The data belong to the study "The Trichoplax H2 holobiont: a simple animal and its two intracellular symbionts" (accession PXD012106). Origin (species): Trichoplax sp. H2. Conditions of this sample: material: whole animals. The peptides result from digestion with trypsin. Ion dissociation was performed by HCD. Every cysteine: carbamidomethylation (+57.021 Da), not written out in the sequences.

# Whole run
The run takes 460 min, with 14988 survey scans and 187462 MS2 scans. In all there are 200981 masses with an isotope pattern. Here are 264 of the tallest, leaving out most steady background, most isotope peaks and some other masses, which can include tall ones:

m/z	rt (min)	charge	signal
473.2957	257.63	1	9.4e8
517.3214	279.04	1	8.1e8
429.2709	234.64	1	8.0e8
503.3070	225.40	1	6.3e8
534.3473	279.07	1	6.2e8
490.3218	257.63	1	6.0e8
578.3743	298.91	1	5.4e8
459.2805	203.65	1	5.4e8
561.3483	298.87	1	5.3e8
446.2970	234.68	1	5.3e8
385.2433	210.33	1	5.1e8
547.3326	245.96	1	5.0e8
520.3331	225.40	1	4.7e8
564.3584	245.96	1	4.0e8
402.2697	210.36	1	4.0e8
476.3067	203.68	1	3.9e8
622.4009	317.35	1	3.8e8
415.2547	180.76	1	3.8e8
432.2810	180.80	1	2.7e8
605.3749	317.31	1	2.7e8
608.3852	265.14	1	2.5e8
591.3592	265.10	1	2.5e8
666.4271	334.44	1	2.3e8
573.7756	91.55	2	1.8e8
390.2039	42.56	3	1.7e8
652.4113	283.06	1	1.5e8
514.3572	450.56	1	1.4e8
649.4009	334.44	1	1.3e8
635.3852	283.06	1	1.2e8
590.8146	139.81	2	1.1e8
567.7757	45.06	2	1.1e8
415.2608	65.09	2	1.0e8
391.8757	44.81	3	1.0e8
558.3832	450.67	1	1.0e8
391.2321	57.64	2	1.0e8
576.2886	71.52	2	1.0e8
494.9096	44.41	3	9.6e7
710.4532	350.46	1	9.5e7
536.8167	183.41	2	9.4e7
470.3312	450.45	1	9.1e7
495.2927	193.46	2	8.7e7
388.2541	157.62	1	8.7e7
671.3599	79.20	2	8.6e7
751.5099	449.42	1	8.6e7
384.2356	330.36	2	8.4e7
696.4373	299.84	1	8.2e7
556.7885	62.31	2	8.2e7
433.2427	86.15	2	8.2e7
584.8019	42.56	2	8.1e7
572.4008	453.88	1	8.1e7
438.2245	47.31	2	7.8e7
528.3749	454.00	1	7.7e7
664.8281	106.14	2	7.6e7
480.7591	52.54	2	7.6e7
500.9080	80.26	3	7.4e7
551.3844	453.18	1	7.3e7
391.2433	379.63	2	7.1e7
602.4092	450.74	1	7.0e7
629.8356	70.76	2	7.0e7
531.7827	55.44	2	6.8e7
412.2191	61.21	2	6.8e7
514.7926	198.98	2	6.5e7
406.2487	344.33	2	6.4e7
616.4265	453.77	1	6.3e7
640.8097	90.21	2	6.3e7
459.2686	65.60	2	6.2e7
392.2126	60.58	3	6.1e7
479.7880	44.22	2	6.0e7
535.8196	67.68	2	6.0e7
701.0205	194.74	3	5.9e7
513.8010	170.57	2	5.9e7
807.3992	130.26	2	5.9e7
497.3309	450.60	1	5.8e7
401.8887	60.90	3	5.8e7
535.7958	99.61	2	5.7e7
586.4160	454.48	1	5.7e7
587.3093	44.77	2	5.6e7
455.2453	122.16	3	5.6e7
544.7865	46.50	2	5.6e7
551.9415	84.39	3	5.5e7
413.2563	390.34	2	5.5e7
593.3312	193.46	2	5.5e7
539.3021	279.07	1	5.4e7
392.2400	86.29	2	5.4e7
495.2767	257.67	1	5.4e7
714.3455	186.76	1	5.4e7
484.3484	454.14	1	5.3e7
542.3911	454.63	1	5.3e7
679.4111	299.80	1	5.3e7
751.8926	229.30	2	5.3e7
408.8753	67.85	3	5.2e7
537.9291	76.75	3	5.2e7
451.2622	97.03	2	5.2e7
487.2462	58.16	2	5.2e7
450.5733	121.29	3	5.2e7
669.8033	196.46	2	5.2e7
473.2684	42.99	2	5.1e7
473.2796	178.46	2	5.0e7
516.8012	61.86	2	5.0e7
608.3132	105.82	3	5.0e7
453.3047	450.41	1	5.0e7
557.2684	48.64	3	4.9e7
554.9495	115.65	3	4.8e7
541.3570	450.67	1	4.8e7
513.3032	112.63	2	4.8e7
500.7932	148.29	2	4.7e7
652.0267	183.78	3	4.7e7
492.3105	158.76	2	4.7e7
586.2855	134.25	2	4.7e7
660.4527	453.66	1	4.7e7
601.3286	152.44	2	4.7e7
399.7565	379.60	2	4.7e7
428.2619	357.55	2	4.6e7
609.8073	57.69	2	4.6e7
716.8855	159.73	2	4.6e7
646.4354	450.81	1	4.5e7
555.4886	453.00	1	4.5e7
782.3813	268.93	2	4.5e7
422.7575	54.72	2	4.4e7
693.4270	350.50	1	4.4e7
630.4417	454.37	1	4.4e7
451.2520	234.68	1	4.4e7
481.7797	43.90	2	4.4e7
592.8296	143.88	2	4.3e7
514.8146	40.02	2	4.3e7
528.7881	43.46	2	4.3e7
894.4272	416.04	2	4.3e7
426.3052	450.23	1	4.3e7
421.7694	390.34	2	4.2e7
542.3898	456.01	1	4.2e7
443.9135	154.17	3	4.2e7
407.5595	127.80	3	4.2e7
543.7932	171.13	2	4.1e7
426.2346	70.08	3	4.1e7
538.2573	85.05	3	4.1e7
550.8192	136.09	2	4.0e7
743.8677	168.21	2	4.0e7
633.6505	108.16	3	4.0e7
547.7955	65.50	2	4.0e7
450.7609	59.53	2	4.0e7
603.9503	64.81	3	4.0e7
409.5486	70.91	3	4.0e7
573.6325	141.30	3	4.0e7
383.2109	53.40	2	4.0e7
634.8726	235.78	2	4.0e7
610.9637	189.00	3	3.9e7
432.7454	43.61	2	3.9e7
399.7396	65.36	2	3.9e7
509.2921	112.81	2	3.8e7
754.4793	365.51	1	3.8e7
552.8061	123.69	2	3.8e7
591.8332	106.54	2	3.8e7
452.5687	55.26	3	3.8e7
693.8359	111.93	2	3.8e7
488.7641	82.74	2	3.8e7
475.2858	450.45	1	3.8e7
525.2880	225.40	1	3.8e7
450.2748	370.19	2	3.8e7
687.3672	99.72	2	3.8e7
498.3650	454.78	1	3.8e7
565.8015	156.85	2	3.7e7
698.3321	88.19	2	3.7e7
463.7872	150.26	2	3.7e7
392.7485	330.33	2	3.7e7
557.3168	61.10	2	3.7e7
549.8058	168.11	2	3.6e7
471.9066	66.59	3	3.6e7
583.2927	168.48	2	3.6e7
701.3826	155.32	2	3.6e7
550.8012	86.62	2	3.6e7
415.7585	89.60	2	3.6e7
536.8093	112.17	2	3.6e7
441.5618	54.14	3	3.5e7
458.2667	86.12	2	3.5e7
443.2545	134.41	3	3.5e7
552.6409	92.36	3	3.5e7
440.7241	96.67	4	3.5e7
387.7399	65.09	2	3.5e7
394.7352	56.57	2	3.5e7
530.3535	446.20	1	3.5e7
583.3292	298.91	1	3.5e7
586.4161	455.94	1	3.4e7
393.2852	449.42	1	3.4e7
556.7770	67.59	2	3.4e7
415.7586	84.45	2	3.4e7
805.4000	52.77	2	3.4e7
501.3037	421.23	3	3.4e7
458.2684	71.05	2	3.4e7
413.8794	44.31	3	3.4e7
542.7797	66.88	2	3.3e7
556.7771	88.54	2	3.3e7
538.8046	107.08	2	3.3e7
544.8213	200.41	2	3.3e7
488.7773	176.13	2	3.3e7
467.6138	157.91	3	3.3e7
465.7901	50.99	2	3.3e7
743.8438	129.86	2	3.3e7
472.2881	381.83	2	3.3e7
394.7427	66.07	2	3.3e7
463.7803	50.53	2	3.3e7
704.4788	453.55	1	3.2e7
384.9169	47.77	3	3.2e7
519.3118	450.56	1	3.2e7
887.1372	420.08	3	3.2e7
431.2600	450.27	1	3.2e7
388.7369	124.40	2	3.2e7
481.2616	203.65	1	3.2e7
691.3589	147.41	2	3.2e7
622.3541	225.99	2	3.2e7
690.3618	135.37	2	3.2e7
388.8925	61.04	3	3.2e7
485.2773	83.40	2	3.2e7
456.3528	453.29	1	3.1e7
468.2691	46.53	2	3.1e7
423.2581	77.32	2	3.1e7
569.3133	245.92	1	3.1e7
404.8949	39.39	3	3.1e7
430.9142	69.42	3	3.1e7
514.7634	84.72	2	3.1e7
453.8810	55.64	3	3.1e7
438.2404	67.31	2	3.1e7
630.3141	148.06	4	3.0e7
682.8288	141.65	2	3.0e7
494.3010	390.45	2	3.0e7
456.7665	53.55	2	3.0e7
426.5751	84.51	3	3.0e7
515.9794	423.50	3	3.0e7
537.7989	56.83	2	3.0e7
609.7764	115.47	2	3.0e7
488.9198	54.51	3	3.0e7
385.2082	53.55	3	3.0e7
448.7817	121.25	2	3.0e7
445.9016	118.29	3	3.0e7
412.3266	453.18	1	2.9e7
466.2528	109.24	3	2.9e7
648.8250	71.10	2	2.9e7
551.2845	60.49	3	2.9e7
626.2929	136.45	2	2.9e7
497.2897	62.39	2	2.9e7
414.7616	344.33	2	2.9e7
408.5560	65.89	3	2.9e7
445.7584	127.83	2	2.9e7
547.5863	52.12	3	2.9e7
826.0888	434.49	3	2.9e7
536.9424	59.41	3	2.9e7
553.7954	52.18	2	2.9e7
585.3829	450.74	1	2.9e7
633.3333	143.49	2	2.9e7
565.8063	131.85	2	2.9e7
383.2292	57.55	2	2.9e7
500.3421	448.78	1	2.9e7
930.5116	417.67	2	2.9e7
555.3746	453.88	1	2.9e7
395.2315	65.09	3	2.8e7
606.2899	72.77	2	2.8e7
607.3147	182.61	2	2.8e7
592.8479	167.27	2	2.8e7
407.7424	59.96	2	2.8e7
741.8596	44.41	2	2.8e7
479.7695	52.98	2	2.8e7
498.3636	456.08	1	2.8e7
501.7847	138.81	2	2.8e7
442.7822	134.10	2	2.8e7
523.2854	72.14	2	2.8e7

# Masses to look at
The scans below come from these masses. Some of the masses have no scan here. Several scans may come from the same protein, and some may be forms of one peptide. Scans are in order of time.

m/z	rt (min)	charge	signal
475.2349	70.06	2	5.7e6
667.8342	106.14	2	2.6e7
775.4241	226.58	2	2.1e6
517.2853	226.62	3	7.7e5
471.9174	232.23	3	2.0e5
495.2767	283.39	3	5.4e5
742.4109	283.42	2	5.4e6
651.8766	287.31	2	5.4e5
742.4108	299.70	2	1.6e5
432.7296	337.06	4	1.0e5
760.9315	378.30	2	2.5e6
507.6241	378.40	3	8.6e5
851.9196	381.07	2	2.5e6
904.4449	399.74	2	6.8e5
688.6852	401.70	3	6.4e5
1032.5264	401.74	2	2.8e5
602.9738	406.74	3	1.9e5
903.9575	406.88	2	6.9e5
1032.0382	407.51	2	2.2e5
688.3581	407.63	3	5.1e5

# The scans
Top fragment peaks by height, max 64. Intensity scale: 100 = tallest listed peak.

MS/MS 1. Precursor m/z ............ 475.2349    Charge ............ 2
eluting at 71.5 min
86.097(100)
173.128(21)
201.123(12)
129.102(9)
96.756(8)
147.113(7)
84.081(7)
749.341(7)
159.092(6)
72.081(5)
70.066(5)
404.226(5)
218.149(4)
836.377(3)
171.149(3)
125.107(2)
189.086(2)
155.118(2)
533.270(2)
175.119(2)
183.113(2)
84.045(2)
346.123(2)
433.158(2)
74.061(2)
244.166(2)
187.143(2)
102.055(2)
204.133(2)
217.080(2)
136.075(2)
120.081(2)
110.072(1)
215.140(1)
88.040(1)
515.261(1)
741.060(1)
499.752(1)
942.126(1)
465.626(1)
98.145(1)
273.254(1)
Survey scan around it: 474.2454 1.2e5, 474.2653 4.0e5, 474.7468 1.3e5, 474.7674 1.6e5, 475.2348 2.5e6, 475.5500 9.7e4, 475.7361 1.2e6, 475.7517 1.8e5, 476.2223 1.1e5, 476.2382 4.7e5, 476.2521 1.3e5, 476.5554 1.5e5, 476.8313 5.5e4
Interpreted peaks: 84.045: imm E-H2O; 84.081: imm K-NH3; 86.097: imm L/I; 102.055: imm E; 129.102: y1-H2O+; 147.113: y1+; 159.092: imm W; 173.128: a2+; 183.113: b2-H2O+; 189.086: int. SE-CO; 201.123: b2+; 217.080: int. SE; 218.149: y2+; 346.123: int. SEE; 404.226: y3+; 433.158: int. SSEE; 515.261: y4-H2O+; 533.270: y4+; 749.341: y6+; 836.377: y7+
Best hit: LSSEEWAK, 99%
From: Uncharacterized protein (TRIADDRAFT_63110, B3RW74, Trichoplax adhaerens)

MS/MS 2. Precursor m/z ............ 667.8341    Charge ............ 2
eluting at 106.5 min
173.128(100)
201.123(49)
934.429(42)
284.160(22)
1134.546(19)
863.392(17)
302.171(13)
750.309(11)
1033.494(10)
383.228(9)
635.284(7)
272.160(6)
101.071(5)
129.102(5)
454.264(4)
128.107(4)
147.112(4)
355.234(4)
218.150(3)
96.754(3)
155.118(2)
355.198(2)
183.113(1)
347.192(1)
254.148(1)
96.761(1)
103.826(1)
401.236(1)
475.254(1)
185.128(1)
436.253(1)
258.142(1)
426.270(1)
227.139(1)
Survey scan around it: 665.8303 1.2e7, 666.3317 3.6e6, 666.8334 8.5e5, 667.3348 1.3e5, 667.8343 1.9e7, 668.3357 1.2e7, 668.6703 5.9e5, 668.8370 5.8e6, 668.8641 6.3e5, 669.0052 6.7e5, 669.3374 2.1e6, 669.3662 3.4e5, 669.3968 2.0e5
Interpreted peaks: -
Best hit: not identified

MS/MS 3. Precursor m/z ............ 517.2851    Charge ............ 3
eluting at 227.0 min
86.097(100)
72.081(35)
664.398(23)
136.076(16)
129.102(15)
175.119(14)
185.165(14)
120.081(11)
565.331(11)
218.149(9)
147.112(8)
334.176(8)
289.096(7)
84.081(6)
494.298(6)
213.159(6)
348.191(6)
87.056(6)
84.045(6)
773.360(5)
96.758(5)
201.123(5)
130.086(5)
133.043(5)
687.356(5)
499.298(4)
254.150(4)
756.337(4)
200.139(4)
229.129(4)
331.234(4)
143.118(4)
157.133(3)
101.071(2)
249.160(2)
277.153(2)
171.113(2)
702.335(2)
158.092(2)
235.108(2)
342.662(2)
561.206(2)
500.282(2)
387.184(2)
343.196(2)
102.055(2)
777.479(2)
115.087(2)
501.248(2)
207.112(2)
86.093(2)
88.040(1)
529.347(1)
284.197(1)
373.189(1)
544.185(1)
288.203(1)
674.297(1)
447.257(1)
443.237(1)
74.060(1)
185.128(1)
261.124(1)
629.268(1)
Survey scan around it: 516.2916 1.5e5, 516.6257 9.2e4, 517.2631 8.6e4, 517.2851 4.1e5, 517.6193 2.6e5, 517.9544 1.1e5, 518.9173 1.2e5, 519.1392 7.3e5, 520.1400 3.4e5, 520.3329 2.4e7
Interpreted peaks: 72.081: imm V; 74.060: y1++; 84.045: imm Q-NH3; 84.081: imm K-NH3; 86.097: imm L/I; 87.056: imm N; 101.071: imm Q; 129.102: y1-H2O+; 130.086: y1-NH3+; 133.043: imm C(cam); 136.076: imm Y; 143.118: int. VA-CO; 147.112: y1+; 157.133: int. AI-CO; 171.113: int. VA; 185.128: int. AI; 185.165: a2+; 200.139: y2-H2O+; 201.123: y2-NH3+; 207.112: int. AY-CO; 213.159: b2+; 218.149: y2+; 235.108: int. AY; 249.160: int. YL-CO; 277.153: int. YL; 284.197: int. AIV; 289.096: int. CQ; 331.234: y3+; 334.176: int. VAY; 348.191: int. AYL; 373.189: b3+; 447.257: int. IVAY; 494.298: y4+; 501.248: b4+; 565.331: y5+; 664.398: y6+; 702.335: b6+; 756.337: b7-NH3+; 773.360: b7+; 777.479: y7+
Best hit: VLCQSNAIVAYLAK, 99%
From: Uncharacterized protein (TRIADDRAFT_63110, B3RW74, Trichoplax adhaerens)

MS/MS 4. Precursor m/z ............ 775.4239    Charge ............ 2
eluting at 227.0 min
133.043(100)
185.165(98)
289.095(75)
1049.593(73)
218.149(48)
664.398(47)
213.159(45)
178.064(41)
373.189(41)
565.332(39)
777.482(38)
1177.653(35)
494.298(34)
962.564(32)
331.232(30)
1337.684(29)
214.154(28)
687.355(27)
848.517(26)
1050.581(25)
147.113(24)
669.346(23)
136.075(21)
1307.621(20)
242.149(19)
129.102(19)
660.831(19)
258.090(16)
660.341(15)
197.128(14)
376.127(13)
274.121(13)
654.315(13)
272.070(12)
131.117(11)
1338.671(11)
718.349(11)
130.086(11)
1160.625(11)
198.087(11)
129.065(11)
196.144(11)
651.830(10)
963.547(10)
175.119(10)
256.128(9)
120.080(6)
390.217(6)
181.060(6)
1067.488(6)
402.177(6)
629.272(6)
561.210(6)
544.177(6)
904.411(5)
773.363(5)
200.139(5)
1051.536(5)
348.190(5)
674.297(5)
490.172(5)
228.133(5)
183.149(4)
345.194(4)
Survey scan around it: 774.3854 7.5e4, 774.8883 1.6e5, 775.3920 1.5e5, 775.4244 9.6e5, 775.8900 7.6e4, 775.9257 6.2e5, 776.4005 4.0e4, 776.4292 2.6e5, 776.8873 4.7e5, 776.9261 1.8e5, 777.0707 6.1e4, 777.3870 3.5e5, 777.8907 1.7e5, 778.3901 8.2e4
Same neutral mass as scan 3, at another charge and at about the same time. The peaks in common include scan 3's b7+, y1+, y2+, y3+, y4+, y5+, y6+ and y7+.
Interpreted peaks: 129.102: y1-H2O+; 130.086: y1-NH3+; 133.043: imm C(cam); 136.075: imm Y; 147.113: y1+; 185.165: a2+; 200.139: y2-H2O+; 213.159: b2+; 218.149: y2+; 274.121: int. LC; 289.095: int. CQ; 331.232: y3+; 345.194: a3+; 348.190: int. AYL; 373.189: b3+; 376.127: int. CQS; 402.177: int. LCQ; 490.172: int. CQSN; 494.298: y4+; 565.332: y5+; 660.341: y12-H2O++; 660.831: y12-NH3++; 664.398: y6+; 669.346: y12++; 773.363: b7+; 777.482: y7+; 848.517: y8+; 962.564: y9+; 1049.593: y10+; 1160.625: y11-NH3+; 1177.653: y11+; 1337.684: y12+
Best hit: VLCQSNAIVAYLAK, 99%
From: Uncharacterized protein (TRIADDRAFT_63110, B3RW74, Trichoplax adhaerens)

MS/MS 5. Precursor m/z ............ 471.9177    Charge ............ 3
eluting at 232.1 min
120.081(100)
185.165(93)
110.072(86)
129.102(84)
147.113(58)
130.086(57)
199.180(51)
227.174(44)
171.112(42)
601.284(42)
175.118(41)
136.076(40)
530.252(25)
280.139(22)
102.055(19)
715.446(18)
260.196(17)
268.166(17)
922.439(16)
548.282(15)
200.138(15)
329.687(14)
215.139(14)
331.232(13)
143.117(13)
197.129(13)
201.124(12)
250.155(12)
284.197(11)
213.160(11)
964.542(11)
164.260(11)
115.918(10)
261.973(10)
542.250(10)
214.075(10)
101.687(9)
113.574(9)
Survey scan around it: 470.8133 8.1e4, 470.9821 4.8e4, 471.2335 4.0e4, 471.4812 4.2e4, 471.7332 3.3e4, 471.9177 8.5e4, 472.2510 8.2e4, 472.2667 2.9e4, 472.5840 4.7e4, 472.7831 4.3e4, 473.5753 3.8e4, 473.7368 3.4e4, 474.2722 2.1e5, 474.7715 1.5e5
Interpreted peaks: 102.055: imm E; 110.072: imm H; 120.081: imm F; 129.102: y1-H2O+; 130.086: y1-NH3+; 143.117: int. VA-CO; 147.113: y1+; 171.112: int. VA; 185.165: a2+; 213.160: b2+; 260.196: y2+; 280.139: int. AAH; 284.197: b3+; 331.232: y3+; 530.252: y9++; 542.250: b10++; 601.284: y11++; 922.439: y8+
Best hit: LVAAHFEADEAIK, 99%
From: Uncharacterized protein (TRIADDRAFT_63110, B3RW74, Trichoplax adhaerens)

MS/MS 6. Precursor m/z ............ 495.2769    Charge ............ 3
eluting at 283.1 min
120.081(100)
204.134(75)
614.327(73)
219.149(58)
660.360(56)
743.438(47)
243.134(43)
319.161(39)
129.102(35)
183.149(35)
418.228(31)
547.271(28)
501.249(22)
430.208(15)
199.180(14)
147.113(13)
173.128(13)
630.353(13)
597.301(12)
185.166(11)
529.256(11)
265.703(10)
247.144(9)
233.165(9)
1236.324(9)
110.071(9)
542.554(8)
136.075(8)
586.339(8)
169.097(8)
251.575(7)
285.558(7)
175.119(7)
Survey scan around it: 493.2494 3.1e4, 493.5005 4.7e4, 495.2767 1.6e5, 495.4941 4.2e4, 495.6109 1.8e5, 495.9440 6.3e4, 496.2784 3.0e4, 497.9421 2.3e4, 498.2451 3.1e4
Interpreted peaks: 120.081: imm F; 129.102: y1-H2O+; 147.113: y1+; 169.097: b2+; 204.134: y2+; 243.134: int. LE; 319.161: y3+; 418.228: y4+; 430.208: int. PFGQ; 501.249: b5+; 529.256: y5-H2O+; 547.271: y5+; 597.301: b6-NH3+; 614.327: b6+; 660.360: y6+
Best hit: APFGQLPILEVDGK, 99%
From: Uncharacterized protein (TRIADDRAFT_63110, B3RW74, Trichoplax adhaerens)

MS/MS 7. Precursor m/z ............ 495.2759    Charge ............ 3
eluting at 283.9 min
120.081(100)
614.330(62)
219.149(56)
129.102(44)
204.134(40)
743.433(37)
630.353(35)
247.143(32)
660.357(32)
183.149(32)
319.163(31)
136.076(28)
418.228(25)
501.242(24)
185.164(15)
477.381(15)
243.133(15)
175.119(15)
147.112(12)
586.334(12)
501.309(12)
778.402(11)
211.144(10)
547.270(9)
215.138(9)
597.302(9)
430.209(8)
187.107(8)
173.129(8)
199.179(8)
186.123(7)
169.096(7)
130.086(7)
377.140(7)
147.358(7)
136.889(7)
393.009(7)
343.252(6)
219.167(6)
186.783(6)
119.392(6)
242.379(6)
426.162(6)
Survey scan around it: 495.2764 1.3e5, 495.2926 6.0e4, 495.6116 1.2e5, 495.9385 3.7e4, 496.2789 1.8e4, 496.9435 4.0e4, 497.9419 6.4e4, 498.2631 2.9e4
The same precursor as scan 6. The peaks in common include that scan's b5+, b6+, y1+, y2+, y3+, y4+, y5+ and y6+.
Interpreted peaks: 120.081: imm F; 129.102: y1-H2O+; 130.086: y1-NH3+; 147.112: y1+; 169.096: b2+; 183.149: int. LP-CO; 186.123: y2-H2O+; 187.107: y2-NH3+; 204.134: y2+; 211.144: int. LP; 215.138: int. LE-CO; 243.133: int. LE; 319.163: y3+; 418.228: y4+; 430.209: int. PFGQ; 501.242: b5+; 547.270: y5+; 586.334: a6+; 597.302: b6-NH3+; 614.330: b6+; 660.357: y6+
Best hit: APFGQLPILEVDGK, 99%
From: Uncharacterized protein (TRIADDRAFT_63110, B3RW74, Trichoplax adhaerens)

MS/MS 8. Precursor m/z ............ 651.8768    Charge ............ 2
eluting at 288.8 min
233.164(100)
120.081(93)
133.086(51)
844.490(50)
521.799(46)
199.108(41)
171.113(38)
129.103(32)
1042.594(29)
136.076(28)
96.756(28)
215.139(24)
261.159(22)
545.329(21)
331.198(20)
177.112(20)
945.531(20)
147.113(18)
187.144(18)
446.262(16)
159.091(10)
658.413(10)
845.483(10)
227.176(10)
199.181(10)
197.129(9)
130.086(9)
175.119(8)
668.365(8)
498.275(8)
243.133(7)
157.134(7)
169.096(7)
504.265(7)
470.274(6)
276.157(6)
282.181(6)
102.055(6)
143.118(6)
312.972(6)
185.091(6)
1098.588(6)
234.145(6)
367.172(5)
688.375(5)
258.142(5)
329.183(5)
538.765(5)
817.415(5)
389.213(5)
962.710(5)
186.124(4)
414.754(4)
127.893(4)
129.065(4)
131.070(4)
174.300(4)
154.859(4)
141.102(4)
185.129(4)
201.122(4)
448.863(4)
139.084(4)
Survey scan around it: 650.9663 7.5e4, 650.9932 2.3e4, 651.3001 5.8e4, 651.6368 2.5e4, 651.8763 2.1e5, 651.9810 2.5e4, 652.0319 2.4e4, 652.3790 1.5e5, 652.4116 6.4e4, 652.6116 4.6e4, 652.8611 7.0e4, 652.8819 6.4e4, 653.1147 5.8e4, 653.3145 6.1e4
Interpreted peaks: 102.055: imm E; 120.081: imm F; 129.103: y1-H2O+; 130.086: y1-NH3+; 143.118: int. VA-CO; 147.113: y1+; 159.091: imm W; 171.113: int. VA; 199.108: int. PT; 233.164: a2+; 258.142: y2-H2O+; 261.159: b2+; 276.157: y2+; 446.262: y4+; 470.274: int. WLVA; 498.275: int. IPTW; 521.799: y9++; 545.329: y5+; 658.413: y6+; 844.490: y7+; 945.531: y8+; 1042.594: y9+
Best hit: FIPTWLVAVEK, 99%
From: Uncharacterized protein (TRIADDRAFT_63110, B3RW74, Trichoplax adhaerens)

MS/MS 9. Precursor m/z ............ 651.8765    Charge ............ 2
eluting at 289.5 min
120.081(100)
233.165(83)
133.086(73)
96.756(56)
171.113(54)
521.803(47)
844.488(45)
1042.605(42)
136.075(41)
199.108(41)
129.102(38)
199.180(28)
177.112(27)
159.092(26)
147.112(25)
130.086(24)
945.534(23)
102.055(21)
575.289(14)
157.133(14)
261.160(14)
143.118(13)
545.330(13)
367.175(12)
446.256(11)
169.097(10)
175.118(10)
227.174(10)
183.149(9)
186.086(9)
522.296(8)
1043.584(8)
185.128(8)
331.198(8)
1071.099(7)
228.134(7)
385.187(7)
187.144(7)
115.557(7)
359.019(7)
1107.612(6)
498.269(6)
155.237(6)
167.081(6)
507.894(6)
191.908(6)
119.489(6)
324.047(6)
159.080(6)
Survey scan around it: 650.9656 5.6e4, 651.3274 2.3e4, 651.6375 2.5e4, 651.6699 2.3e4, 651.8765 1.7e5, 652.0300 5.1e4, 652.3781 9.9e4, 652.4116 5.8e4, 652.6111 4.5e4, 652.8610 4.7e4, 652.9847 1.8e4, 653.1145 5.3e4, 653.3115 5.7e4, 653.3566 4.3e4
The same precursor as scan 8. Shared peaks include that scan's b2+, y1+, y4+, y5+, y7+, y8+, y9+ and y9++.
Interpreted peaks: 102.055: imm E; 120.081: imm F; 129.102: y1-H2O+; 130.086: y1-NH3+; 143.118: int. VA-CO; 147.112: y1+; 159.092: imm W; 171.113: int. VA; 199.108: int. PT; 233.165: a2+; 261.160: b2+; 367.175: int. PTW-H2O; 385.187: int. PTW; 446.256: y4+; 498.269: int. IPTW; 521.803: y9++; 545.330: y5+; 844.488: y7+; 945.534: y8+; 1042.605: y9+
Best hit: FIPTWLVAVEK, 99%
From: Uncharacterized protein (TRIADDRAFT_63110, B3RW74, Trichoplax adhaerens)

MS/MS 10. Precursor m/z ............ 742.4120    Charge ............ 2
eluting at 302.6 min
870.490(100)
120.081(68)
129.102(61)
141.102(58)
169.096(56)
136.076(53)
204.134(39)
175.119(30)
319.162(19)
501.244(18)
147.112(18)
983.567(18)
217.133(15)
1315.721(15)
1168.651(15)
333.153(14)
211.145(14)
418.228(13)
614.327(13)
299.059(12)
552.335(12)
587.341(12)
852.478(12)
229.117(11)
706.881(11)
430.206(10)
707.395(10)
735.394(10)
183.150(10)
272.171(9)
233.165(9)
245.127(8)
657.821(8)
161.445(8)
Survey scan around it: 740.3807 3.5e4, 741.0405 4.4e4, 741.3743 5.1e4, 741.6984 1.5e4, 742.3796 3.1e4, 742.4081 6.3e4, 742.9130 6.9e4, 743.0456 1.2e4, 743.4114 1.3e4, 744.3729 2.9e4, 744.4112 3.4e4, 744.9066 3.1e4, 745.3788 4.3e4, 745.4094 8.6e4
Same neutral mass as scan 6, at another charge, but 19 min later. Recurring here: scan 6's b2+, b5+, b6+, y1+, y2+, y3+ and y4+.
Interpreted peaks: 120.081: imm F; 129.102: y1-H2O+; 141.102: a2+; 147.112: y1+; 169.096: b2+; 183.150: int. LP-CO; 204.134: y2+; 211.145: int. LP; 217.133: int. PF-CO; 229.117: int. EV; 245.127: int. PF; 319.162: y3+; 333.153: int. FGQ; 418.228: y4+; 430.206: int. PFGQ; 501.244: b5+; 552.335: int. PILEV; 614.327: b6+; 852.478: y8-H2O+; 870.490: y8+; 983.567: y9+; 1168.651: y11+; 1315.721: y12+
Best hit: APFGQLPILEVDGK, 99%
From: Uncharacterized protein (TRIADDRAFT_63110, B3RW74, Trichoplax adhaerens)

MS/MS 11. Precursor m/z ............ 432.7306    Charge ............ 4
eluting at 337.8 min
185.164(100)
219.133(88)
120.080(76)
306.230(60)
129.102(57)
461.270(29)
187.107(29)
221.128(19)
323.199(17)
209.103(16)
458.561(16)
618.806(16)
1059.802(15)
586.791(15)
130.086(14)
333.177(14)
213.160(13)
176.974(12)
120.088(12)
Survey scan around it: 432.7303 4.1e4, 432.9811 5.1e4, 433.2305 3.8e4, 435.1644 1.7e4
Interpreted peaks: 120.080: imm F; 129.102: y1-H2O+; 130.086: y1-NH3+; 185.164: a2+; 209.103: int. AH; 213.160: b2+; 323.199: y6++; 333.177: y3+; 458.561: y12+++; 461.270: y4+; 618.806: y11++
Best hit: LVAAHFEADEAIKADK, 90%
From: Uncharacterized protein (TRIADDRAFT_63110, B3RW74, Trichoplax adhaerens)

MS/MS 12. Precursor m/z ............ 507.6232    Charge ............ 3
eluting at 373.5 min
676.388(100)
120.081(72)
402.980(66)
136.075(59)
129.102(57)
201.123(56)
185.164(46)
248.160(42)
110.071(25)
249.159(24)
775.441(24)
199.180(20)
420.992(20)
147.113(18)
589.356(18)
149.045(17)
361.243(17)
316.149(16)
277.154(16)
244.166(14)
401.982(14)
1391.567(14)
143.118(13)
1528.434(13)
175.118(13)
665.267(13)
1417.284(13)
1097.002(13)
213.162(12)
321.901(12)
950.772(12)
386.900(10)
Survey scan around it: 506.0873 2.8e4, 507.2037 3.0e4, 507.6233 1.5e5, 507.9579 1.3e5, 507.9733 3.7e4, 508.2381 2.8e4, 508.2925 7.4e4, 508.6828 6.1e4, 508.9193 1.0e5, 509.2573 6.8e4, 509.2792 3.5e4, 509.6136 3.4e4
Interpreted peaks: 129.102: y1-H2O+; 136.075: imm Y; 147.113: y1+; 248.160: y2+; 249.159: a2+; 277.154: b2+; 316.149: int. SDL; 361.243: y3+; 589.356: y5+; 676.388: y6+; 775.441: y7+
Best hit: IYLVEGAVSDLITK, 99%
From: Uncharacterized protein (TRIADDRAFT_63110, B3RW74, Trichoplax adhaerens)

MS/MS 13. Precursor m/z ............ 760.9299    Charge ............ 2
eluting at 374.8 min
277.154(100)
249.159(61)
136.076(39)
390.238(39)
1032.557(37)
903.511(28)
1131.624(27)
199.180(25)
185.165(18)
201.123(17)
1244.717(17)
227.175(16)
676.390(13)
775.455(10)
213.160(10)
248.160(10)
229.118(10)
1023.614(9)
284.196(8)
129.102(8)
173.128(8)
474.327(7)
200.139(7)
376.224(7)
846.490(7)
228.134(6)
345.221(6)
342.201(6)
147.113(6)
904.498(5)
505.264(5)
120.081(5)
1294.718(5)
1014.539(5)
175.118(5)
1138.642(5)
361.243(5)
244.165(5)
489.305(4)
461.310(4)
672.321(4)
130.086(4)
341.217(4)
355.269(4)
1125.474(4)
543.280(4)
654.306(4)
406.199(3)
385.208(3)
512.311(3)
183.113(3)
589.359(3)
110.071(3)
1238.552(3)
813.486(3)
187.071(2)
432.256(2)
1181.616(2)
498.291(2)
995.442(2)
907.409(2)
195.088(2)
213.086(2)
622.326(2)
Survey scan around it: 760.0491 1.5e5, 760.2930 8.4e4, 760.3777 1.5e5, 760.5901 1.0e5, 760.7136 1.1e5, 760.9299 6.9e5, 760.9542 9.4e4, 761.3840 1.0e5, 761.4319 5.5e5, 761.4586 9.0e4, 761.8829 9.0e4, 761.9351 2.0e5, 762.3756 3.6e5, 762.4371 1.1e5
The same neutral mass as scan 12, in a different charge state. Recurring here: that scan's b2+, y1+, y2+, y3+, y5+, y6+ and y7+.
Interpreted peaks: 129.102: y1-H2O+; 130.086: y1-NH3+; 136.076: imm Y; 147.113: y1+; 185.165: int. LV-CO; 187.071: int. EG; 199.180: int. LI-CO; 201.123: int. VE-CO; 213.160: int. LV; 227.175: int. LI; 228.134: int. GAV; 229.118: int. VE; 248.160: y2+; 249.159: a2+; 277.154: b2+; 342.201: int. LVE; 361.243: y3+; 376.224: int. YLV; 390.238: b3+; 461.310: a4+; 474.327: y4+; 489.305: b4+; 505.264: int. YLVE; 589.359: y5+; 676.390: y6+; 775.455: y7+; 846.490: y8+; 903.511: y9+; 1014.539: y10-H2O+; 1032.557: y10+; 1131.624: y11+; 1244.717: y12+
Best hit: IYLVEGAVSDLITK, 99%
From: Uncharacterized protein (TRIADDRAFT_63110, B3RW74, Trichoplax adhaerens)

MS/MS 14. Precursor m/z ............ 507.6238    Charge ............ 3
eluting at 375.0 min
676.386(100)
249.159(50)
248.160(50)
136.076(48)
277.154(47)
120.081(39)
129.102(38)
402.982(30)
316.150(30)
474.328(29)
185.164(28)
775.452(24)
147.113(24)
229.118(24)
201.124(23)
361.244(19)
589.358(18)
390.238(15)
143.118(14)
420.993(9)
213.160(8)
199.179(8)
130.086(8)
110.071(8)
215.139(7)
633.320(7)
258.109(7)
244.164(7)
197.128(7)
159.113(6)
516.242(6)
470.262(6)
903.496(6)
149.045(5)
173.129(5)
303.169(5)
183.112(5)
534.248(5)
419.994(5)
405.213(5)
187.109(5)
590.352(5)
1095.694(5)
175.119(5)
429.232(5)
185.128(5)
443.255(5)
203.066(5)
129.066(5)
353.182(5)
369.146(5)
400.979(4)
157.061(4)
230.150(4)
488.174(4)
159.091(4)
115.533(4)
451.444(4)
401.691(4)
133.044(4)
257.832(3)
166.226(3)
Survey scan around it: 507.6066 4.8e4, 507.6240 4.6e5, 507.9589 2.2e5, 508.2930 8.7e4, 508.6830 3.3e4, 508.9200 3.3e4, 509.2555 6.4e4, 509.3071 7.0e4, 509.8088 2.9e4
Same precursor as scan 12, but 2 min later. Shared peaks include scan 12's b2+, y1+, y2+, y3+, y5+, y6+ and y7+.
Interpreted peaks: 129.066: int. GA; 129.102: y1-H2O+; 130.086: y1-NH3+; 136.076: imm Y; 147.113: y1+; 159.113: int. VS-CO; 185.164: int. LV-CO; 187.109: int. VS; 197.128: int. IT-H2O; 201.124: int. VE-CO; 203.066: int. SD; 213.160: int. LV; 215.139: int. IT; 229.118: int. VE; 230.150: y2-H2O+; 248.160: y2+; 249.159: a2+; 258.109: int. EGA; 277.154: b2+; 316.150: int. SDL; 361.244: y3+; 390.238: b3+; 429.232: int. SDLI; 443.255: y9-H2O++; 474.328: y4+; 589.358: y5+; 676.386: y6+; 775.452: y7+
Best hit: IYLVEGAVSDLITK, 99%
From: Uncharacterized protein (TRIADDRAFT_63110, B3RW74, Trichoplax adhaerens)

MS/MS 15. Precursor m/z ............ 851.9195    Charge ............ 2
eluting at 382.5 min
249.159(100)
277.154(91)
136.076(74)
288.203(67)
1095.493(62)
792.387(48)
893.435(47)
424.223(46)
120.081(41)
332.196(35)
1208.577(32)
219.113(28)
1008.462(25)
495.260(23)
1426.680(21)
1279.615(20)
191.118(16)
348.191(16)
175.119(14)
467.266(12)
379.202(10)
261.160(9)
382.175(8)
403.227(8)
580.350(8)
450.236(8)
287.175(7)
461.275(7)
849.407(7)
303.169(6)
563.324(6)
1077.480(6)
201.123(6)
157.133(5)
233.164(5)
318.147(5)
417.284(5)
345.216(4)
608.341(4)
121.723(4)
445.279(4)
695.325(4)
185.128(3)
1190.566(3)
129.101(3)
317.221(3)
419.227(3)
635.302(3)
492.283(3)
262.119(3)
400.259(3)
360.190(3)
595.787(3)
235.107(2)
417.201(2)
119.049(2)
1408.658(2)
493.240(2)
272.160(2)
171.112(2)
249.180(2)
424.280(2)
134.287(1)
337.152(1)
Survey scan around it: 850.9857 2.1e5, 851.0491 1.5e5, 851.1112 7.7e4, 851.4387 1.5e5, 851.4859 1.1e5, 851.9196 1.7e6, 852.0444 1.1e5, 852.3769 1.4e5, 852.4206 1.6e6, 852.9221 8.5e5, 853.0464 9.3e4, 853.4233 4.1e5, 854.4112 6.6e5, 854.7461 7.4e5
Interpreted peaks: 120.081: imm F; 136.076: imm Y; 157.133: int. AL-CO; 175.119: y1+; 185.128: int. AL; 191.118: int. FA-CO; 201.123: int. LS; 219.113: int. FA; 233.164: int. LF-CO; 249.159: a2+; 261.160: int. LF; 272.160: int. ALS; 277.154: b2+; 288.203: y2+; 332.196: int. LFA; 403.227: y3+; 419.227: int. FALS; 424.223: b3+; 445.279: int. LFAL; 467.266: a4+; 495.260: b4+; 580.350: a5+; 595.787: y10-H2O++; 608.341: b5+; 792.387: y6+; 893.435: y7+; 1008.462: y8+; 1077.480: y9-H2O+; 1095.493: y9+; 1190.566: y10-H2O+; 1208.577: y10+; 1279.615: y11+; 1426.680: y12+
Best hit: YLFALSDTPYEDLR, 99%
From: Uncharacterized protein (TRIADDRAFT_63110, B3RW74, Trichoplax adhaerens)

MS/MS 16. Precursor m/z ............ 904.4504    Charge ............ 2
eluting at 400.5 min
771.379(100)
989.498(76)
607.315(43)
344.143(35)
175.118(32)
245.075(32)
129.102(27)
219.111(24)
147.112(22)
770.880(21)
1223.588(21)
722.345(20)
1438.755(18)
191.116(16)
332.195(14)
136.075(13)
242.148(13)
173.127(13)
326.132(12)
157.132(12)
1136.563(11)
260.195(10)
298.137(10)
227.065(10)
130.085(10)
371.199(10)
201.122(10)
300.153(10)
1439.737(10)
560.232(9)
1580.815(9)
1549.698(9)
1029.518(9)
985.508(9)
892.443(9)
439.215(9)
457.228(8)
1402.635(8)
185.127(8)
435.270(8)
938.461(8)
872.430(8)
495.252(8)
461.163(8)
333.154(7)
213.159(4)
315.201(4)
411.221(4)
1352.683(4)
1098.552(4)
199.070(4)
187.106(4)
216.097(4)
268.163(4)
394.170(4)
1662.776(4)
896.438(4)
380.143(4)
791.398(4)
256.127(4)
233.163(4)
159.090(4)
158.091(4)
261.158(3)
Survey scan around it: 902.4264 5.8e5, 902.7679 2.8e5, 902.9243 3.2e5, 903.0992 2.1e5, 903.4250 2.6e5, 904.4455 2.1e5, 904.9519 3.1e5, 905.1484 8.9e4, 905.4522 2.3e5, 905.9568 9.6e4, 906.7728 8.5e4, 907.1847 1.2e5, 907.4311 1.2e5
Interpreted peaks: 158.091: y1-NH3+; 175.118: y1+; 227.065: b2-H2O+; 245.075: b2+; 268.163: int. PGL; 326.132: b3-H2O+; 344.143: b3+; 439.215: b4-H2O+; 457.228: b4+; 495.252: y9++; 607.315: y5+; 722.345: y6+; 892.443: y8+; 989.498: y9+; 1136.563: y10+; 1223.588: y11+
Best hit: EDVLQSFPGLN(deam)GLFDR, 99%
From: Uncharacterized protein (TRIADDRAFT_63110, B3RW74, Trichoplax adhaerens)

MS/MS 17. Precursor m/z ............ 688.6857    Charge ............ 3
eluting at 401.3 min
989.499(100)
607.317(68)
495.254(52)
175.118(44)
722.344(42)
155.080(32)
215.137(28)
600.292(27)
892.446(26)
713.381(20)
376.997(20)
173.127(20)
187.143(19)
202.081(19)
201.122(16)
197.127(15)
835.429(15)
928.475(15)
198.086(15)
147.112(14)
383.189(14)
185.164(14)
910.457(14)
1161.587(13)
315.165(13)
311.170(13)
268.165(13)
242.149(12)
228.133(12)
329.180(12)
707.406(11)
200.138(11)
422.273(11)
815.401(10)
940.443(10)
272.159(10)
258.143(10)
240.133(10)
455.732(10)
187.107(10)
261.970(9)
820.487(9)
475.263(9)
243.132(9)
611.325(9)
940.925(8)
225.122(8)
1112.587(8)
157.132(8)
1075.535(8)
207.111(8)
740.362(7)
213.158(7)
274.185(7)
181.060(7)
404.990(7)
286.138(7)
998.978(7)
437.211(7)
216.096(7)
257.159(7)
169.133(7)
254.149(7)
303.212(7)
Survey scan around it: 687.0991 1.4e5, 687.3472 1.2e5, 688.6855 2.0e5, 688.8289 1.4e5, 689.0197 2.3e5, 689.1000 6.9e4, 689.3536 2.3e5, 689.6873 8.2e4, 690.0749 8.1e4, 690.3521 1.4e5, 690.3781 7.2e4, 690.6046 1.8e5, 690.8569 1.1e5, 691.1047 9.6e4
Compared with scan 16, this peptide measures about 256.15 Da heavier. Recurring here: scan 16's y1+, y5+, y6+, y8+, y9+ and y9++. Moved by the same mass: that scan's b3+ to 600.292 (b6+ here), b4+ to 713.381 (b7+ here).
Interpreted peaks: 155.080: int. PG; 175.118: y1+; 185.164: int. VL-CO; 198.086: int. QS-H2O; 200.138: int. AK; 213.158: int. VL; 216.096: int. QS; 240.133: b3-NH3+; 242.149: int. LQ; 257.159: b3+; 258.143: int. KE; 268.165: int. PGL; 286.138: int. GLN(deam); 311.170: int. AKE-H2O; 329.180: int. AKE; 383.189: int. PGLN(deam); 437.211: y3+; 455.732: b9-H2O++; 495.254: y9++; 600.292: b6+; 607.317: y5+; 713.381: b7+; 722.344: y6+; 835.429: y7+; 892.446: y8+; 910.457: b9-H2O+; 928.475: b9+; 989.499: y9+; 1075.535: b10+
Best hit: GAKEDVLQSFPGLN(deam)GLFDR, 99%
From: Uncharacterized protein (TRIADDRAFT_63110, B3RW74, Trichoplax adhaerens)

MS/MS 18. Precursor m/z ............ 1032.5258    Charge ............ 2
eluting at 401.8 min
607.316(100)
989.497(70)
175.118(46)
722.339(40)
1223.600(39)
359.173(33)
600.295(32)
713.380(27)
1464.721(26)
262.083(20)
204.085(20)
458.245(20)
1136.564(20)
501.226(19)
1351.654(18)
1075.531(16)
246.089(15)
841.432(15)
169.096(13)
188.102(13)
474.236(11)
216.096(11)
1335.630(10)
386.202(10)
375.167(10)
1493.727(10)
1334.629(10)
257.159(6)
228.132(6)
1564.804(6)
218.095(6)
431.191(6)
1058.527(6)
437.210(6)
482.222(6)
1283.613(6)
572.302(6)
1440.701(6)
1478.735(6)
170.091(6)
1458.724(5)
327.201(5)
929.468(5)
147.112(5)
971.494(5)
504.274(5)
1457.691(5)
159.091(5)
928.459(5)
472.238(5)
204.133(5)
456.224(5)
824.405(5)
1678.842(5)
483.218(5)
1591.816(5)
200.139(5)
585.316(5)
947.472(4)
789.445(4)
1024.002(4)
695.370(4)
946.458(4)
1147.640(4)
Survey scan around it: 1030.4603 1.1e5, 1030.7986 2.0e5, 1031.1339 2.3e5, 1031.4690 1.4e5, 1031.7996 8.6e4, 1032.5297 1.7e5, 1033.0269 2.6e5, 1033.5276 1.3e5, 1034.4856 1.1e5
The same neutral mass as scan 17, in a different charge state. Shared peaks include scan 17's b7+, b9+, b10+, y1+, y3+, y5+, y6+ and y9+.
Interpreted peaks: 175.118: y1+; 188.102: int. QS-CO; 200.139: int. AK; 216.096: int. QS; 257.159: b3+; 386.202: b4+; 437.210: y3+; 456.224: b9-NH3++; 472.238: int. KEDV; 483.218: b5-H2O+; 501.226: b5+; 572.302: a6+; 600.295: b6+; 607.316: y5+; 695.370: b7-H2O+; 713.380: b7+; 722.339: y6+; 824.405: b8-NH3+; 841.432: b8+; 928.459: b9+; 929.468: b9+ 13C; 971.494: y9-H2O+; 989.497: y9+; 1024.002: parent-NH3++; 1075.531: b10+; 1136.564: y10+; 1223.600: y11+; 1334.629: y12-NH3+; 1335.630: y12-NH3+ 13C; 1351.654: y12+; 1440.701: b14-NH3+; 1464.721: y13+; 1678.842: y15+
Best hit: GAKEDVLQSFPGLN(deam)GLFDR, 99%
From: Uncharacterized protein (TRIADDRAFT_63110, B3RW74, Trichoplax adhaerens)

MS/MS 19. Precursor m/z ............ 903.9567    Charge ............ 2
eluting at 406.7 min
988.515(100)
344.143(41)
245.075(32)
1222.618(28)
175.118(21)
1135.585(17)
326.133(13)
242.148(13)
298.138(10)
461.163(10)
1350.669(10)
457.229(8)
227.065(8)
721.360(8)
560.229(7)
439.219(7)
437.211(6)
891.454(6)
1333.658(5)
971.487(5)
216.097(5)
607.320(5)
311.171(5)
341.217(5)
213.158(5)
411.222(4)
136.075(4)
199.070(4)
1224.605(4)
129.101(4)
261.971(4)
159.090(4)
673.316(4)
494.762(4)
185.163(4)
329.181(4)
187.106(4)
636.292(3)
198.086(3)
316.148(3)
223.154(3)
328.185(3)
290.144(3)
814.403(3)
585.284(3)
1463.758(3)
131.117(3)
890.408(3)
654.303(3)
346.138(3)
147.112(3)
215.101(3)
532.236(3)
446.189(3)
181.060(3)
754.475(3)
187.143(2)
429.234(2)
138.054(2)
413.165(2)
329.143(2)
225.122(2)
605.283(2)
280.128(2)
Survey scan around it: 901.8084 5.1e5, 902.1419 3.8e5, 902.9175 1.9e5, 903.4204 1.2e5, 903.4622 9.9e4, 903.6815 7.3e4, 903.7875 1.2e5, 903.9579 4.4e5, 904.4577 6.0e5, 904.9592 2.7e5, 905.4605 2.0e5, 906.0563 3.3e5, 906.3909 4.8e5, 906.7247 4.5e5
Compared with scan 16, the neutral mass is about 0.99 Da lighter. Shared peaks include that scan's b2+, b3+, b4+, y1+ and y5+. Shifted by that mass, divided by the ion's charge: scan 16's y6+ to 721.360, y8+ to 891.454, y9+ to 988.515, y9++ to 494.762, y10+ to 1135.585.
Interpreted peaks: 175.118: y1+; 185.163: int. VL-CO; 187.106: int. DV-CO; 198.086: int. QS-H2O; 213.158: int. VL; 215.101: int. DV; 216.097: int. QS; 227.065: b2-H2O+; 242.148: int. LQ; 245.075: b2+; 290.144: y2+; 311.171: int. LQS-H2O; 316.148: a3+; 326.133: b3-H2O+; 328.185: int. DVL; 329.181: int. LQS; 341.217: int. VLQ; 344.143: b3+; 429.234: a4+; 437.211: y3+; 439.219: b4-H2O+; 457.229: b4+; 494.762: y9++; 585.284: b5+; 607.320: y5+; 654.303: b6-H2O+; 721.360: y6+; 891.454: y8+; 971.487: y9-NH3+; 988.515: y9+; 1135.585: y10+; 1222.618: y11+; 1333.658: y12-NH3+; 1350.669: y12+; 1463.758: y13+
Best hit: EDVLQSFPGLNGLFDR, 99%
From: Uncharacterized protein (TRIADDRAFT_63110, B3RW74, Trichoplax adhaerens)

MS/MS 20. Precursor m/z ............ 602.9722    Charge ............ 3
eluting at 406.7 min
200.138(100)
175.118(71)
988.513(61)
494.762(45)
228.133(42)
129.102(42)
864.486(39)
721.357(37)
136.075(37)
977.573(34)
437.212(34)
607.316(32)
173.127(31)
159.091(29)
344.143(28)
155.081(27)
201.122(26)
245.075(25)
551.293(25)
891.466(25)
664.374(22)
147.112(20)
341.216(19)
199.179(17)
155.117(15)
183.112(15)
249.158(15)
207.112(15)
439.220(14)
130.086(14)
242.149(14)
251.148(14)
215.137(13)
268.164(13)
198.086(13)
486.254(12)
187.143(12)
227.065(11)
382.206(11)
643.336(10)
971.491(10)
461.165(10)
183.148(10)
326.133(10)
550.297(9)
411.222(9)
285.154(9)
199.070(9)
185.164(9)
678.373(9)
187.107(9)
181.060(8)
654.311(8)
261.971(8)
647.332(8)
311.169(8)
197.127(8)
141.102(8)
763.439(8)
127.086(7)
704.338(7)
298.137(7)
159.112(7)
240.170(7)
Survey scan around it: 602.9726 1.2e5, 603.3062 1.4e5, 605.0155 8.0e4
Same neutral mass as scan 19, at another charge and at about the same time. Shared peaks include that scan's b3+, y1+, y3+, y5+, y6+, y8+, y9+ and y9++.
Interpreted peaks: 175.118: y1+; 227.065: b2-H2O+; 245.075: b2+; 268.164: int. PGL; 285.154: int. GLN; 326.133: b3-H2O+; 341.216: int. VLQ; 344.143: b3+; 382.206: int. PGLN; 437.212: y3+; 439.220: b4-H2O+; 494.762: y9++; 550.297: y4+; 607.316: y5+; 654.311: b6-H2O+; 704.338: y6-NH3+; 721.357: y6+; 891.466: y8+; 971.491: y9-NH3+; 988.513: y9+
Best hit: EDVLQSFPGLNGLFDR, 99%
From: Uncharacterized protein (TRIADDRAFT_63110, B3RW74, Trichoplax adhaerens)

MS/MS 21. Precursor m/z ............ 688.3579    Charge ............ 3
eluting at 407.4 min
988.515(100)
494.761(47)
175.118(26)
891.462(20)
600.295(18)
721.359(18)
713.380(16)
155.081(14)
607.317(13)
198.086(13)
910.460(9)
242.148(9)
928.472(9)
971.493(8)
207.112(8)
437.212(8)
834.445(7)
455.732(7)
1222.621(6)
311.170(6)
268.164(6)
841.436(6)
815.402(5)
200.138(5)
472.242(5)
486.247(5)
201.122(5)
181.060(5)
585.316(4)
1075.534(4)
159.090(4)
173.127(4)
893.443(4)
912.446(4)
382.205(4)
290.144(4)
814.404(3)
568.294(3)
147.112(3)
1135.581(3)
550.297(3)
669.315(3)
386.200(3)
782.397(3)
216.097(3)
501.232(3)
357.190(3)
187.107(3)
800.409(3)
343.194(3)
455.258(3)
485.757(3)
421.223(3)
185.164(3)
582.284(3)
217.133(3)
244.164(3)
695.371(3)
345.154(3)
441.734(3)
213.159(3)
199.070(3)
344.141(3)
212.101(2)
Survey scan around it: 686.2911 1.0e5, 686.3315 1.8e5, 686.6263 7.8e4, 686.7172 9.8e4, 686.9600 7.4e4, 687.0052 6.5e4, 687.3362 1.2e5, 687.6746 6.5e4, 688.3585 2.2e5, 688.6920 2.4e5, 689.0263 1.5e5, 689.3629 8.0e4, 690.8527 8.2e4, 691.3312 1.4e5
Compared with scan 17, this peptide measures about 0.98 Da lighter. Recurring here: scan 17's b6+, b7+, b9+, b10+, y1+, y3+ and y5+. Moved by the same mass, divided by the ion's charge: that scan's y6+ to 721.359, y7+ to 834.445, y8+ to 891.462, y9+ to 988.515, y9++ to 494.761.
Interpreted peaks: 155.081: int. PG; 175.118: y1+; 185.164: int. VL-CO; 198.086: int. QS-H2O; 200.138: int. AK; 213.159: int. VL; 216.097: int. QS; 242.148: int. LQ; 268.164: int. PGL; 290.144: y2+; 344.141: int. EDV; 357.190: b7++; 382.205: int. PGLN; 386.200: b4+; 421.223: b8++; 437.212: y3+; 455.732: b9-H2O++; 485.757: y9-H2O++; 486.247: y9-NH3++; 494.761: y9++; 501.232: b5+; 550.297: y4+; 568.294: y10++; 582.284: b6-H2O+; 600.295: b6+; 607.317: y5+; 695.371: b7-H2O+; 713.380: b7+; 721.359: y6+; 834.445: y7+; 841.436: b8+; 891.462: y8+; 910.460: b9-H2O+; 928.472: b9+; 971.493: y9-NH3+; 988.515: y9+; 1075.534: b10+; 1135.581: y10+; 1222.621: y11+
Best hit: GAKEDVLQSFPGLNGLFDR, 99%
From: Uncharacterized protein (TRIADDRAFT_63110, B3RW74, Trichoplax adhaerens)

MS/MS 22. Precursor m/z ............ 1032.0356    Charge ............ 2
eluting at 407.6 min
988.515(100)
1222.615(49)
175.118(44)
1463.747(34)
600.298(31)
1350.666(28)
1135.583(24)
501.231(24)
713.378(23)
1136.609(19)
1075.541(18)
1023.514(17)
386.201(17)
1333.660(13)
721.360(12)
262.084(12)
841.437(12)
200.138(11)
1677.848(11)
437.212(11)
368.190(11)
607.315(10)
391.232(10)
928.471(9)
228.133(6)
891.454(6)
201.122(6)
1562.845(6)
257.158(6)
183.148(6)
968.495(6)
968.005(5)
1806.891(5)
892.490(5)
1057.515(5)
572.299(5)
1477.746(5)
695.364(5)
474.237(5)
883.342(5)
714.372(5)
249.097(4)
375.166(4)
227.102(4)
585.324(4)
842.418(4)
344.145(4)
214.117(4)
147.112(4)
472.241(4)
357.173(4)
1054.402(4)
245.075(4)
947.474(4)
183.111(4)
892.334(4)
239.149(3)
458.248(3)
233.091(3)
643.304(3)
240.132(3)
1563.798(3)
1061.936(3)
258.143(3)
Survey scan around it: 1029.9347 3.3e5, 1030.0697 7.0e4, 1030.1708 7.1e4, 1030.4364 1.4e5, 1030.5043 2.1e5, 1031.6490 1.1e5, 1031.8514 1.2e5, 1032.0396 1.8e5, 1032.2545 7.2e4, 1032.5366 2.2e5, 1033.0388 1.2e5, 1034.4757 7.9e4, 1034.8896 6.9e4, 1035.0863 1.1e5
The same neutral mass as scan 21, in a different charge state and at about the same time. The peaks in common include that scan's y1+, y3+, y5+, y6+, y8+, y9+, y10+ and y11+.
Interpreted peaks: 175.118: y1+; 200.138: int. AK; 228.133: int. LN; 239.149: b3-H2O+; 240.132: b3-NH3+; 245.075: int. ED; 257.158: b3+; 258.143: int. KE; 344.145: int. EDV; 368.190: b4-H2O+; 386.201: b4+; 437.212: y3+; 472.241: int. KEDV; 501.231: b5+; 572.299: a6+; 600.298: b6+; 607.315: y5+; 695.364: b7-H2O+; 713.378: b7+; 721.360: y6+; 841.437: b8+; 891.454: y8+; 928.471: b9+; 968.005: y17++; 988.515: y9+; 1023.514: parent-NH3++; 1057.515: b10-H2O+; 1075.541: b10+; 1135.583: y10+; 1222.615: y11+; 1333.660: y12-NH3+; 1350.666: y12+; 1463.747: y13+; 1562.845: y14+; 1677.848: y15+; 1806.891: y16+
Best hit: GAKEDVLQSFPGLNGLFDR, 99%
From: Uncharacterized protein (TRIADDRAFT_63110, B3RW74, Trichoplax adhaerens)

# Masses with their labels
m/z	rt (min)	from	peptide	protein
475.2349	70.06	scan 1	LSSEEWAK	Uncharacterized protein (B3RW74)
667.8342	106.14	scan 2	no label	-
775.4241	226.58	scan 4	VLCQSNAIVAYLAK	Uncharacterized protein (B3RW74)
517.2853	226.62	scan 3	VLCQSNAIVAYLAK	Uncharacterized protein (B3RW74)
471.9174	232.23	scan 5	LVAAHFEADEAIK	Uncharacterized protein (B3RW74)
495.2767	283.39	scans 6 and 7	APFGQLPILEVDGK	Uncharacterized protein (B3RW74)
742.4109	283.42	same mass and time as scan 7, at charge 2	APFGQLPILEVDGK	Uncharacterized protein (B3RW74)
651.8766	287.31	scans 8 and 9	FIPTWLVAVEK	Uncharacterized protein (B3RW74)
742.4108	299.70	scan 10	APFGQLPILEVDGK	Uncharacterized protein (B3RW74)
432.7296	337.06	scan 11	LVAAHFEADEAIKADK	Uncharacterized protein (B3RW74)
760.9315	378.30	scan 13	IYLVEGAVSDLITK	Uncharacterized protein (B3RW74)
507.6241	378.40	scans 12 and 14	IYLVEGAVSDLITK	Uncharacterized protein (B3RW74)
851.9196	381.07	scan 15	YLFALSDTPYEDLR	Uncharacterized protein (B3RW74)
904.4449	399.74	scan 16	EDVLQSFPGLN(deam)GLFDR	Uncharacterized protein (B3RW74)
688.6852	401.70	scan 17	GAKEDVLQSFPGLN(deam)GLFDR	Uncharacterized protein (B3RW74)
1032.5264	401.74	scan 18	GAKEDVLQSFPGLN(deam)GLFDR	Uncharacterized protein (B3RW74)
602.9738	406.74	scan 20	EDVLQSFPGLNGLFDR	Uncharacterized protein (B3RW74)
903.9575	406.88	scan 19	EDVLQSFPGLNGLFDR	Uncharacterized protein (B3RW74)
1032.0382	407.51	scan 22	GAKEDVLQSFPGLNGLFDR	Uncharacterized protein (B3RW74)
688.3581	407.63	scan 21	GAKEDVLQSFPGLNGLFDR	Uncharacterized protein (B3RW74)

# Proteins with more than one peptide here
- Scans 1, 3, 4, 5, 6, 7, 8, 9, 10, 11, 12, 13, 14, 15, 16, 17, 18, 19, 20, 21 and 22: 10 peptides of Uncharacterized protein (TRIADDRAFT_63110, B3RW74, Trichoplax adhaerens). These scans cover residues 20-41, 48-75, 90-119, 127-137 and 168-186 of its 205 residues.